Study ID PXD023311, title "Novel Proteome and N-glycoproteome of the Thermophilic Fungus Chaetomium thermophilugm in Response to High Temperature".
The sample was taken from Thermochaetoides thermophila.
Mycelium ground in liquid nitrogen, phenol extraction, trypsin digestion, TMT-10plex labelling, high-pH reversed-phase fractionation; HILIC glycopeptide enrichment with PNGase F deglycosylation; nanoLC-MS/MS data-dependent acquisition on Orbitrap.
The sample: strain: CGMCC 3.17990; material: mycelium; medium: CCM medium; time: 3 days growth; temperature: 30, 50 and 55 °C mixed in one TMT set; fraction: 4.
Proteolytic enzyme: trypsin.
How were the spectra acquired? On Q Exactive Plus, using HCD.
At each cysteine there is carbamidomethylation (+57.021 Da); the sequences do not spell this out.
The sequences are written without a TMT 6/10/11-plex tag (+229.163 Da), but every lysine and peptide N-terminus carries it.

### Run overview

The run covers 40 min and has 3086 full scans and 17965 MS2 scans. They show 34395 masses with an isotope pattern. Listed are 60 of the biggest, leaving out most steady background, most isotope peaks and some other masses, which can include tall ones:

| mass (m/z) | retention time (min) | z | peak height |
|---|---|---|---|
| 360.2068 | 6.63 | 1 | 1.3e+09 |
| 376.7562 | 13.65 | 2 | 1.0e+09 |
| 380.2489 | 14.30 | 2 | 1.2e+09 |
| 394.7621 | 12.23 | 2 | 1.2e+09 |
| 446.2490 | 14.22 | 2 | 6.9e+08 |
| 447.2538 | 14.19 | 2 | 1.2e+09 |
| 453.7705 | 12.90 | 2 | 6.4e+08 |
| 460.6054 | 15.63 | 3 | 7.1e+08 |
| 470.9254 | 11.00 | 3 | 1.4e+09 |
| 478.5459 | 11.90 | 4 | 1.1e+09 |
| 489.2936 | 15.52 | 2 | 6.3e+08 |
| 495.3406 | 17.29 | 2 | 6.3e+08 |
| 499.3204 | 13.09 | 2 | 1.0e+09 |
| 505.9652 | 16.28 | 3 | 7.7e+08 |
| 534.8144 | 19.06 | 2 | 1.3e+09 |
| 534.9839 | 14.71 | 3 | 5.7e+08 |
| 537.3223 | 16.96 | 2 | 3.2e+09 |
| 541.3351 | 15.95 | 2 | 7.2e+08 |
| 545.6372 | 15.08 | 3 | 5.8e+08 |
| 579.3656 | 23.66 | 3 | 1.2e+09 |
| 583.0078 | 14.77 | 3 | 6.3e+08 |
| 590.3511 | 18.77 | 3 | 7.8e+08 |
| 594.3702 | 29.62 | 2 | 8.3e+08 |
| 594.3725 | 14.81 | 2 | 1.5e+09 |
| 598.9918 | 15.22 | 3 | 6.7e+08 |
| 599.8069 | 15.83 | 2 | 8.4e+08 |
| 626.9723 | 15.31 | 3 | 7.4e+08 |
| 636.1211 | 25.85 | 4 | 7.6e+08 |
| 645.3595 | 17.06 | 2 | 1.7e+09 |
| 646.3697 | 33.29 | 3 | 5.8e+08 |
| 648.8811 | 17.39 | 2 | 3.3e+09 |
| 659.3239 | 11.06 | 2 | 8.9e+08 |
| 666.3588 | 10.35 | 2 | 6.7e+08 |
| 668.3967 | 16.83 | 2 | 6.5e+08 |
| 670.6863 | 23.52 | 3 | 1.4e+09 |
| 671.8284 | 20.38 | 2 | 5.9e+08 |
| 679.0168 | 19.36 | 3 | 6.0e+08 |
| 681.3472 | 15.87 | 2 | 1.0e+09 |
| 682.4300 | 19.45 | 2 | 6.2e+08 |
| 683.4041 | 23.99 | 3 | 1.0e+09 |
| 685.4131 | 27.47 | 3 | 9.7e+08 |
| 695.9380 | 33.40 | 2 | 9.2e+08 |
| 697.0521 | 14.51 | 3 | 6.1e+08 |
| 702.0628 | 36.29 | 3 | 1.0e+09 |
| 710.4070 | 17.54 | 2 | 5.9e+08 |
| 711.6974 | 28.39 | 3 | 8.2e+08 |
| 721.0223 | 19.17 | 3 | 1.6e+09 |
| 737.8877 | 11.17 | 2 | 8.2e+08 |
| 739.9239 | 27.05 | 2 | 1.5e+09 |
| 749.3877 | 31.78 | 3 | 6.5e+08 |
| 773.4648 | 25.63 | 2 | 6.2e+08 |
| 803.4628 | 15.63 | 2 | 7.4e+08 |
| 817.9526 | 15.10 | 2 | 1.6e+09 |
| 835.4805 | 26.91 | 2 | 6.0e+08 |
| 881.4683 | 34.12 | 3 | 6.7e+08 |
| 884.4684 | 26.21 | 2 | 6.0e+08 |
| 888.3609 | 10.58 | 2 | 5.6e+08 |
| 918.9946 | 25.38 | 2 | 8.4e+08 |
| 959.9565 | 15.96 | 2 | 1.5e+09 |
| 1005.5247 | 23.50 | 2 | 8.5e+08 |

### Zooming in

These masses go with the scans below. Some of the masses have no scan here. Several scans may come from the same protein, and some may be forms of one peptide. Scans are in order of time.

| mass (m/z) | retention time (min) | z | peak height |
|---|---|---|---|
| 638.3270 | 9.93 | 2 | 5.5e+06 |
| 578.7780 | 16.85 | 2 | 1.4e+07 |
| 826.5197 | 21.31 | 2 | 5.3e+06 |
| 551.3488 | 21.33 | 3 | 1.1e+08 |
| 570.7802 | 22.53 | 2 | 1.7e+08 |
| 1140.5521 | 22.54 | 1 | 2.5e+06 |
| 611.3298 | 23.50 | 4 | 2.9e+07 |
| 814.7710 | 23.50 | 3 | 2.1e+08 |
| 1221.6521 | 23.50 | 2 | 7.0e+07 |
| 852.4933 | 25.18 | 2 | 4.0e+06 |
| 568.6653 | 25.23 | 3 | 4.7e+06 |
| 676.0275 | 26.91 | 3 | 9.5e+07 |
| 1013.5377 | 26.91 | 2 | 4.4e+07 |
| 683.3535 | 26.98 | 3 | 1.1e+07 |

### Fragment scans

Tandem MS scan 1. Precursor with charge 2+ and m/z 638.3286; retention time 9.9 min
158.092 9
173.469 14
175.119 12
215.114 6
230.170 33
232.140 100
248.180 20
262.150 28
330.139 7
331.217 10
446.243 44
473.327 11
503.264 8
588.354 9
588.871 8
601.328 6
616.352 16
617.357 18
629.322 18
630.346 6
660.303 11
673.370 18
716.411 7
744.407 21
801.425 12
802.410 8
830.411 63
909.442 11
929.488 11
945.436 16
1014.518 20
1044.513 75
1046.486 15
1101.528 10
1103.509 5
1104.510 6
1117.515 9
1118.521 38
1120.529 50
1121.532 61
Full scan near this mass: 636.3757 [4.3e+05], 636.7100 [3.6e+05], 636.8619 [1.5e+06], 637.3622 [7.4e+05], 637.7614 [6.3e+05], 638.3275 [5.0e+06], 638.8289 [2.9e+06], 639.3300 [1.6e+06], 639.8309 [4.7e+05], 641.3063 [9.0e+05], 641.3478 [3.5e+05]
Marked peaks: 175.119 (y1 +R), 232.140 (y2 +G), 660.303 (y7), 830.411 (y9 +GL), 945.436 (y10 +D), 331.217 (b1 +T), 446.243 (b2 +D), 503.264 (b3 +G), 616.352 (b4 +L), 673.370 (b5 +G), 744.407 (b6 +A), 801.425 (b7 +G), 929.488 (b8 +Q), 1044.513 (b9 +D), 1101.528 (b10 +G), 158.092 (y1-NH3), 215.114 (y2-NH3), 330.139 (y3-NH3), 588.354 (a4), 716.411 (a6), 629.322 (p-H2O(2+)), 230.170 (cleaved tag)
Match: TDGLGAGQDGR (confidence 0.99)
From: Putative U3 snoRNP protein (CTHT_0037800, G0S872, Chaetomium thermophilum)

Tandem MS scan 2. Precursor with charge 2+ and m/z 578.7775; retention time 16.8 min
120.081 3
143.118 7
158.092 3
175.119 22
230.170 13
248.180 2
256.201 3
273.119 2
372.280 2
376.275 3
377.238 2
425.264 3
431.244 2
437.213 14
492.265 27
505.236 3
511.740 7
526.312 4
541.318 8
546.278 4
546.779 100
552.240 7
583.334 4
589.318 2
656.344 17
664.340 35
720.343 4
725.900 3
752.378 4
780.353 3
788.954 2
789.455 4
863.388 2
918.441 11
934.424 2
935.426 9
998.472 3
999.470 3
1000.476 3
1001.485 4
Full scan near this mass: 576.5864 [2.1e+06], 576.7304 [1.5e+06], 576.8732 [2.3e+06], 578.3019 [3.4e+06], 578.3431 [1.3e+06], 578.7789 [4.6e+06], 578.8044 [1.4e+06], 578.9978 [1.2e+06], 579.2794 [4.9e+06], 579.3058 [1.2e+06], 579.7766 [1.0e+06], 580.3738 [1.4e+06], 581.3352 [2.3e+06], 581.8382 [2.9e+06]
Marked peaks: 175.119 (y1 +R), 437.213 (y3 +FD), 552.240 (y4 +D), 780.353 (y6 +LD), 720.343 (b4), 158.092 (y1-NH3), 273.119 (y2-NH3), 541.318 (b3-CH4SO), 656.344 (b4-CH4SO), 918.441 (b6-CH4SO), 546.779 (p-CH4SO(2+)), 120.081 (F immonium), 230.170 (cleaved tag)
Match: M(ox)LDDFDR (confidence 0.99)
From: Putative heat shock protein (CTHT_0042100, G0SAF6, Chaetomium thermophilum)

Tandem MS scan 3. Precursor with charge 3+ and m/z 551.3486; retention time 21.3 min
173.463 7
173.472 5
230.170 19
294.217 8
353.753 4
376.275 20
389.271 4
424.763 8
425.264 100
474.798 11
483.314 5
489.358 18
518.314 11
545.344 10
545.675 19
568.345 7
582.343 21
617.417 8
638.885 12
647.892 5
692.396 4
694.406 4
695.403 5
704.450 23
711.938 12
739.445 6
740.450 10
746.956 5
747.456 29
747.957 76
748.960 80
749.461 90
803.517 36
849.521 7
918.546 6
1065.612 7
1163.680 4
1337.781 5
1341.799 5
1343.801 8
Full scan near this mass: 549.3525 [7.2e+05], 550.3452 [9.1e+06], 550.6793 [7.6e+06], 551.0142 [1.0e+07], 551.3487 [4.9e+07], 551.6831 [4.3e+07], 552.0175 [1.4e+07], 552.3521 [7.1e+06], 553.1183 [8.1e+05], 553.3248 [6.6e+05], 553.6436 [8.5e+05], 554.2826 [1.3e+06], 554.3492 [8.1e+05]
Marked peaks: 376.275 (y1 +K), 489.358 (y2 +L), 617.417 (y3 +Q), 704.450 (y4 +S), 803.517 (y5 +V), 918.546 (y6 +D), 1065.612 (y7 +F), 294.217 (b1(2+) +K), 849.521 (b3 +FD), 425.264 (b3(2+)), 474.798 (b4(2+) +V), 518.314 (b5(2+) +S), 1163.680 (b6 +Q), 582.343 (b6(2+)), 638.885 (b7(2+) +L), 545.344 (p-H2O(3+)), 545.675 (p-NH3(3+)), 230.170 (cleaved tag)
Match: KFDVSQLK (confidence 0.99)
From: RNA helicase (CTHT_0052410, G0SDN5, Chaetomium thermophilum)

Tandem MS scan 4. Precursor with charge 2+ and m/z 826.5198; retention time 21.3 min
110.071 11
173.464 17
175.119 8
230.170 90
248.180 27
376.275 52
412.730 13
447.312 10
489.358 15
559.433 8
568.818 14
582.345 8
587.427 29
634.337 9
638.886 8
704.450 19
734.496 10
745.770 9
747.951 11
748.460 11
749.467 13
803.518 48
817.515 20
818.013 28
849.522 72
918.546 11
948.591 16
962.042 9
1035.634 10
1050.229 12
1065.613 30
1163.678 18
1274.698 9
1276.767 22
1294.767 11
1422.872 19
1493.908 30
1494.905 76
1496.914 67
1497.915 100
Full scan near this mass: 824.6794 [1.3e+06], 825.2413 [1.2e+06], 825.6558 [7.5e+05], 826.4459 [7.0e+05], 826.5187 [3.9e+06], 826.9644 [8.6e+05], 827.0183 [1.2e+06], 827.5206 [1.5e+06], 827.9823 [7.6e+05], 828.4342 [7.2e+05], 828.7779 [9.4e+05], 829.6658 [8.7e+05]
Same neutral mass as scan 3, at another charge and at about the same time. The peaks in common include scan 3's b6(2+), b7(2+), y1, y2, y4, y5, y6 and y7.
Marked peaks: 376.275 (y1 +K), 489.358 (y2 +L), 704.450 (y4 +SQ), 803.518 (y5 +V), 918.546 (y6 +D), 1065.613 (y7 +F), 587.427 (b1 +K), 734.496 (b2 +F), 849.522 (b3 +D), 948.591 (b4 +V), 1163.678 (b6 +SQ), 582.345 (b6(2+)), 1276.767 (b7 +L), 638.886 (b7(2+)), 559.433 (a1), 817.515 (p-H2O(2+)), 818.013 (p-NH3(2+)), 230.170 (cleaved tag)
Match: KFDVSQLK (confidence 0.99)
From: RNA helicase (CTHT_0052410, G0SDN5, Chaetomium thermophilum)

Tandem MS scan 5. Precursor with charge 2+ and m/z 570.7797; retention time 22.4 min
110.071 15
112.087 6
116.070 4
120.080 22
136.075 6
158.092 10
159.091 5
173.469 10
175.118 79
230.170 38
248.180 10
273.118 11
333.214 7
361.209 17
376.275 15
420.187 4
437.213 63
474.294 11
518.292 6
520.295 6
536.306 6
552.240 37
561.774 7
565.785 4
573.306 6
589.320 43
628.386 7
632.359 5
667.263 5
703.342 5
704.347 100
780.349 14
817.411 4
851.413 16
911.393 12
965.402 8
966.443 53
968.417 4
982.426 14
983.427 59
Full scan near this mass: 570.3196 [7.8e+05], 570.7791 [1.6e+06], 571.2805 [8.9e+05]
Compared with scan 2, this peptide measures about 16.00 Da lighter. Recurring here: scan 2's y1, y3, y4 and y6. Shifted by that mass: scan 2's b4 to 704.347.
Marked peaks: 175.118 (y1 +R), 437.213 (y3 +FD), 552.240 (y4 +D), 667.263 (y5 +D), 780.349 (y6 +L), 361.209 (b1 +M), 474.294 (b2 +L), 589.320 (b3 +D), 704.347 (b4 +D), 851.413 (b5 +F), 966.443 (b6 +D), 158.092 (y1-NH3), 273.118 (y2-NH3), 420.187 (y3-NH3), 333.214 (a1), 561.774 (p-H2O(2+)), 112.087 (R-NH3 immonium), 120.080 (F immonium), 230.170 (cleaved tag)
Match: MLDDFDR (confidence 0.99)
From: Putative heat shock protein (CTHT_0042100, G0SAF6, Chaetomium thermophilum)

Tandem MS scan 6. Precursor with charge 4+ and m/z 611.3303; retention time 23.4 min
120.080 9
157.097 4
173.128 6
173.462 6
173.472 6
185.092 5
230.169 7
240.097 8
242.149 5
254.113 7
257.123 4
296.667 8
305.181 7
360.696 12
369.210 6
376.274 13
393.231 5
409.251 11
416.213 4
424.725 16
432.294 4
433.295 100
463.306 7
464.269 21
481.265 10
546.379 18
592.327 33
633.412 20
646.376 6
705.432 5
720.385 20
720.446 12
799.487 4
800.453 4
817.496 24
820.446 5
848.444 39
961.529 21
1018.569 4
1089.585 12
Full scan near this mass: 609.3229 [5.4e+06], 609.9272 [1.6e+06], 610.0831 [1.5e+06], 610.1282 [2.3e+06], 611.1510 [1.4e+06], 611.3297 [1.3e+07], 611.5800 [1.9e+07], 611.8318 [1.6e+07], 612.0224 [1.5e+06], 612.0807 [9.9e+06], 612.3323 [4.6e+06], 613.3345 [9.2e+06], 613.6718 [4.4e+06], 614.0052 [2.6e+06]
Marked peaks: 376.274 (y1 +K), 433.295 (y2 +G), 546.379 (y3 +L), 633.412 (y4 +S), 720.446 (y5 +S), 817.496 (y6 +P), 409.251 (y6(2+)), 1018.569 (y9 +GGS), 393.231 (b1 +Y), 464.269 (b2 +A), 592.327 (b3 +Q), 720.385 (b4 +Q), 848.444 (b5 +Q), 961.529 (b6 +L), 1089.585 (b7 +Q), 799.487 (y6-H2O), 820.446 (a5), 157.097 (internal SP-CO), 185.092 (internal SP), 242.149 (internal QL), 257.123 (internal QQ), 120.080 (F immonium), 230.169 (cleaved tag)
Match: YAQQQLQSTFGGSPSSLGK (confidence 0.99)
From: Putative heat shock protein (CTHT_0042100, G0SAF6, Chaetomium thermophilum)

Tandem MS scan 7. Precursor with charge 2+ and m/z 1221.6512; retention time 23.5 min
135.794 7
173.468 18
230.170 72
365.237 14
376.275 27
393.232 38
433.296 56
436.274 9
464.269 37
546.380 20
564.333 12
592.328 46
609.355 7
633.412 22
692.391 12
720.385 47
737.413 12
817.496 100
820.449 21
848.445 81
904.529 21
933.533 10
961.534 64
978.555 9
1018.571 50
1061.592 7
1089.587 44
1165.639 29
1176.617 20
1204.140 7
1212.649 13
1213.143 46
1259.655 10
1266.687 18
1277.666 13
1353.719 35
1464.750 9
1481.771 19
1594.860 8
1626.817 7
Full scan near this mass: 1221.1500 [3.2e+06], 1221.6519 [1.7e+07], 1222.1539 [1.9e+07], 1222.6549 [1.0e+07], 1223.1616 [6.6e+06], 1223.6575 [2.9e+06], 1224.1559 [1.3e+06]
Same neutral mass as scan 6, at another charge and at about the same time. Recurring here: scan 6's b6, b7, y1, y2, y3, y4, y6 and y9.
Marked peaks: 376.275 (y1 +K), 433.296 (y2 +G), 546.380 (y3 +L), 633.412 (y4 +S), 817.496 (y6 +PS), 904.529 (y7 +S), 1018.571 (y9 +GG), 1165.639 (y10 +F), 1266.687 (y11 +T), 1353.719 (y12 +S), 1594.860 (y14 +LQ), 393.232 (b1 +Y), 464.269 (b2 +A), 592.328 (b3 +Q), 720.385 (b4 +Q), 848.445 (b5 +Q), 961.534 (b6 +L), 1089.587 (b7 +Q), 1176.617 (b8 +S), 1277.666 (b9 +T), 1259.655 (b9-H2O), 365.237 (a1), 436.274 (a2), 564.333 (a3), 692.391 (a4), 820.449 (a5), 933.533 (a6), 1061.592 (a7), 1212.649 (p-H2O(2+)), 1213.143 (p-NH3(2+)), 230.170 (cleaved tag)
Match: YAQQQLQSTFGGSPSSLGK (confidence 0.99)
From: Putative heat shock protein (CTHT_0042100, G0SAF6, Chaetomium thermophilum)

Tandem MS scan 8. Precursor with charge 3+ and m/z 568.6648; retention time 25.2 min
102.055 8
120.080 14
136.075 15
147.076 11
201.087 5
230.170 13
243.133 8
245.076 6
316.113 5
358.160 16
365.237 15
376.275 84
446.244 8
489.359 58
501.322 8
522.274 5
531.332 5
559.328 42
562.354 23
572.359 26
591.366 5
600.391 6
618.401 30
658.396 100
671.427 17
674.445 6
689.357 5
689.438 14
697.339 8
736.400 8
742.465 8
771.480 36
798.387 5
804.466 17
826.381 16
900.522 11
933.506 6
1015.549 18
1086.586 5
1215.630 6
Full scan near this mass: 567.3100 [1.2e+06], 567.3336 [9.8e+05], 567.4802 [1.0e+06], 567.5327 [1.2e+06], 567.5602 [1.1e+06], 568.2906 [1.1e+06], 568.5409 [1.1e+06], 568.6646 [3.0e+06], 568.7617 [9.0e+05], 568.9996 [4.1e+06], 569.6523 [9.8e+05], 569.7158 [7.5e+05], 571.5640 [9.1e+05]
Marked peaks: 376.275 (y1 +K), 489.359 (y2 +I), 618.401 (y3 +E), 689.438 (y4 +A), 804.466 (y5 +D), 933.506 (y6 +E), 446.244 (b2 +ES), 559.328 (b3 +I), 658.396 (b4 +V), 771.480 (b5 +L), 900.522 (b6 +E), 1015.549 (b7 +D), 1086.586 (b8 +A), 1215.630 (b9 +E), 600.391 (y3-H2O), 671.427 (y4-H2O), 531.332 (a3), 201.087 (internal AE), 243.133 (internal LE), 245.076 (internal ED), 316.113 (internal EDA), 358.160 (internal LED), 102.055 (E immonium), 230.170 (cleaved tag)
Match: ESIVLEDAEIK (confidence 0.99)
From: Mannose-1-phosphate guanyltransferase (CTHT_0063970, G0SEJ5, Chaetomium thermophilum)

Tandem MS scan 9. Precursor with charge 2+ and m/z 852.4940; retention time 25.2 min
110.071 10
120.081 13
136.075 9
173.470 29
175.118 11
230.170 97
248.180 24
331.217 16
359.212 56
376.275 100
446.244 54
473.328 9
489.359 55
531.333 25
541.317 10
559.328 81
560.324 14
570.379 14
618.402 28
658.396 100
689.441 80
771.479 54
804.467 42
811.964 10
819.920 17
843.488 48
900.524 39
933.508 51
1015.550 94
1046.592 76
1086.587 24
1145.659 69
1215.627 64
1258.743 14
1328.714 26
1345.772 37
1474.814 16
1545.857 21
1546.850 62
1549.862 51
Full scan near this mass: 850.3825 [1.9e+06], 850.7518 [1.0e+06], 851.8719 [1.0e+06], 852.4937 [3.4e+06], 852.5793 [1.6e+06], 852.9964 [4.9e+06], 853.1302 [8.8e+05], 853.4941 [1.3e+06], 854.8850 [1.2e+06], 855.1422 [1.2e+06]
The same neutral mass as scan 8, at another charge and at about the same time. The peaks in common include scan 8's b8, b9, y1, y2, y3, y4, y5 and y6.
Marked peaks: 376.275 (y1 +K), 489.359 (y2 +I), 618.402 (y3 +E), 689.441 (y4 +A), 804.467 (y5 +D), 933.508 (y6 +E), 1046.592 (y7 +L), 1145.659 (y8 +V), 1258.743 (y9 +I), 1345.772 (y10 +S), 359.212 (b1 +E), 446.244 (b2 +S), 559.328 (b3 +I), 658.396 (b4 +V), 771.479 (b5 +L), 900.524 (b6 +E), 1015.550 (b7 +D), 1086.587 (b8 +A), 1215.627 (b9 +E), 1328.714 (b10 +I), 541.317 (b3-H2O), 331.217 (a1), 531.333 (a3), 843.488 (p-H2O(2+)), 230.170 (cleaved tag)
Match: ESIVLEDAEIK (confidence 0.99)
From: Mannose-1-phosphate guanyltransferase (CTHT_0063970, G0SEJ5, Chaetomium thermophilum)

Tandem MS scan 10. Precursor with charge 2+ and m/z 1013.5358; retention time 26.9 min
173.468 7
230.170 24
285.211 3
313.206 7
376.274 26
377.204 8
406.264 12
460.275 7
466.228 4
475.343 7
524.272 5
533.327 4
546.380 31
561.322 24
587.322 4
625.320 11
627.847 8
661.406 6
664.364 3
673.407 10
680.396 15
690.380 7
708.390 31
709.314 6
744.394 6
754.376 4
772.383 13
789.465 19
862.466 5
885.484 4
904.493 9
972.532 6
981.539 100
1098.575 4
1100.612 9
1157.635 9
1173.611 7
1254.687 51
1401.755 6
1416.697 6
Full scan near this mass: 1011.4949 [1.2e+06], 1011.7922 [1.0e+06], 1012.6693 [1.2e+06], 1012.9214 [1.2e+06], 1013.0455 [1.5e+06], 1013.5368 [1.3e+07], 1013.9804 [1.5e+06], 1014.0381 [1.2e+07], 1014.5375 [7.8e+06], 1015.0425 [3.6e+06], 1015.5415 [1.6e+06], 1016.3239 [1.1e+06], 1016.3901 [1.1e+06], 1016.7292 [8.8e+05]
Marked peaks: 376.274 (y1 +K), 475.343 (y2 +V), 546.380 (y3 +A), 661.406 (y4 +D), 789.465 (y5 +Q), 904.493 (y6 +D), 1100.612 (y8 +PV), 1157.635 (y9 +G), 1254.687 (y10 +P), 627.847 (y10(2+)), 1401.755 (y11 +F), 377.204 (b1 +M(ox)), 524.272 (b2 +F), 625.320 (b3 +T), 772.383 (b4 +F), 460.275 (b2-CH4SO), 561.322 (b3-CH4SO), 708.390 (b4-CH4SO), 754.376 (b4-H2O), 862.466 (b6-CH4SO), 1173.611 (b9-CH4SO), 1416.697 (b11-CH4SO), 744.394 (a4), 981.539 (p-CH4SO(2+)), 466.228 (internal PGPVD), 230.170 (cleaved tag)
Match: M(ox)FTFPGPVDQDAVK (confidence 0.99)
From: Putative heat shock protein (CTHT_0042100, G0SAF6, Chaetomium thermophilum)

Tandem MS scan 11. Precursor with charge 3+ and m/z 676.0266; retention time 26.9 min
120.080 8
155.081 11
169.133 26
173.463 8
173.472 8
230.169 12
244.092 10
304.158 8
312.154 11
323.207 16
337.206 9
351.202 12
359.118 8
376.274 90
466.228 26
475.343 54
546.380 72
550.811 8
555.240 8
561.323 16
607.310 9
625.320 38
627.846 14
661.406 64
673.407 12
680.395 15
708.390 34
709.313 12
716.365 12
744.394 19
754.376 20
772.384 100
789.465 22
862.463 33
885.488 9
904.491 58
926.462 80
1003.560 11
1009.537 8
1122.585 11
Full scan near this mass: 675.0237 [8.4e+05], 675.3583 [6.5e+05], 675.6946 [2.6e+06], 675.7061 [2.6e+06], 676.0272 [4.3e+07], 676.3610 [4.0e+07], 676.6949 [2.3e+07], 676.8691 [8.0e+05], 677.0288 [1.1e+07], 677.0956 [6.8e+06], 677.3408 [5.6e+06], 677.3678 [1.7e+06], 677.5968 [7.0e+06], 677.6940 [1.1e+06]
The same neutral mass as scan 10, in a different charge state and at about the same time. The peaks in common include scan 10's b4, y1, y2, y3, y4, y5, y6 and y10(2+).
Marked peaks: 376.274 (y1 +K), 475.343 (y2 +V), 546.380 (y3 +A), 661.406 (y4 +D), 789.465 (y5 +Q), 904.491 (y6 +D), 1003.560 (y7 +V), 550.811 (y8(2+) +P), 627.846 (y10(2+) +PG), 625.320 (b3 +M(ox)FT), 772.384 (b4 +F), 926.462 (b6 +PG), 1122.585 (b8 +PV), 561.323 (b3-CH4SO), 607.310 (b3-H2O), 708.390 (b4-CH4SO), 754.376 (b4-H2O), 862.463 (b6-CH4SO), 744.394 (a4), 155.081 (internal PG), 244.092 (internal DQ), 312.154 (internal PVD), 351.202 (internal PGPV), 359.118 (internal DQD), 466.228 (internal PGPVD), 555.240 (internal PVDQD), 120.080 (F immonium), 230.169 (cleaved tag)
Match: M(ox)FTFPGPVDQDAVK (confidence 0.99)
From: Putative heat shock protein (CTHT_0042100, G0SAF6, Chaetomium thermophilum)

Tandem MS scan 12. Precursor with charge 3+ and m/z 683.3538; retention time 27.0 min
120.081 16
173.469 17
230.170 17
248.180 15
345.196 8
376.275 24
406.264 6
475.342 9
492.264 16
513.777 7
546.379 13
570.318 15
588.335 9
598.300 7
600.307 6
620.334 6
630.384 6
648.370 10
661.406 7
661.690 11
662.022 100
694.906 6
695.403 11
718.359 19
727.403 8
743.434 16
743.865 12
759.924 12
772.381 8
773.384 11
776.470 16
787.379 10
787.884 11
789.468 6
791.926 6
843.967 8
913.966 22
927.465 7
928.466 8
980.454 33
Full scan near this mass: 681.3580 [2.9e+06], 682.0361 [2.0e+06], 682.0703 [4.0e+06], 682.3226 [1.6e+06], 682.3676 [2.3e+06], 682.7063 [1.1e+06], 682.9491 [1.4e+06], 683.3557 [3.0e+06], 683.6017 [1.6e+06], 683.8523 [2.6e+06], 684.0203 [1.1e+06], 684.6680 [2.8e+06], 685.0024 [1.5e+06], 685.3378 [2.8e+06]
Marked peaks: 376.275 (y1 +K), 475.342 (y2 +V), 546.379 (y3 +A), 661.406 (y4 +D), 789.468 (y5 +Q), 772.381 (b4), 662.022 (p-CH4SO(3+)), 120.081 (F immonium), 230.170 (cleaved tag)
Match: M(ox)FTFPGPVDQDAVK + a sodium ion in place of a proton (+21.982 Da) (site open) (confidence 0.40)
From: Putative heat shock protein (CTHT_0042100, G0SAF6, Chaetomium thermophilum), if the peptide is right

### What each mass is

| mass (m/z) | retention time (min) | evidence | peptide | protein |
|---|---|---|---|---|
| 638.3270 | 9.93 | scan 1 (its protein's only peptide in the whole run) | TDGLGAGQDGR | Putative U3 snoRNP protein (G0S872) (rests on one peptide) |
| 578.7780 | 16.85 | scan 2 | M(ox)LDDFDR | Putative heat shock protein (G0SAF6) |
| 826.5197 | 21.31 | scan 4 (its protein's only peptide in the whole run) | KFDVSQLK | RNA helicase (G0SDN5) (rests on one peptide) |
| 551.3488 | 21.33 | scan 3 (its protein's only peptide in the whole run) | KFDVSQLK | RNA helicase (G0SDN5) (rests on one peptide) |
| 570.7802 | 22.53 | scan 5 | MLDDFDR | Putative heat shock protein (G0SAF6) |
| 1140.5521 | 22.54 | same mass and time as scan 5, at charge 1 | MLDDFDR | Putative heat shock protein (G0SAF6) |
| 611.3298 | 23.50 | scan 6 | YAQQQLQSTFGGSPSSLGK | Putative heat shock protein (G0SAF6) |
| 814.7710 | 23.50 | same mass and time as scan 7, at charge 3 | YAQQQLQSTFGGSPSSLGK | Putative heat shock protein (G0SAF6) |
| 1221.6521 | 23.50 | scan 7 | YAQQQLQSTFGGSPSSLGK | Putative heat shock protein (G0SAF6) |
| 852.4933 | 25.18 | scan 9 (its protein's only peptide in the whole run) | ESIVLEDAEIK | Mannose-1-phosphate guanyltransferase (G0SEJ5) (rests on one peptide) |
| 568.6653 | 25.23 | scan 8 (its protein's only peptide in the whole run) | ESIVLEDAEIK | Mannose-1-phosphate guanyltransferase (G0SEJ5) (rests on one peptide) |
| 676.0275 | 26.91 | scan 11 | M(ox)FTFPGPVDQDAVK | Putative heat shock protein (G0SAF6) |
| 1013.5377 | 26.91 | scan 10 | M(ox)FTFPGPVDQDAVK | Putative heat shock protein (G0SAF6) |
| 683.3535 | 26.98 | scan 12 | M(ox)FTFPGPVDQDAVK and a sodium ion in place of a proton (+21.982 Da), position not fixed by the fragments (only a guess) | Putative heat shock protein (G0SAF6), if the peptide is right |

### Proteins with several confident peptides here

- Scans 2, 5, 6, 7, 10 and 11: 3 peptides of Putative heat shock protein (CTHT_0042100, G0SAF6, Chaetomium thermophilum). These scans cover residues 31-56 and 155-168 of its 196 residues. Scan 12 may belong here too.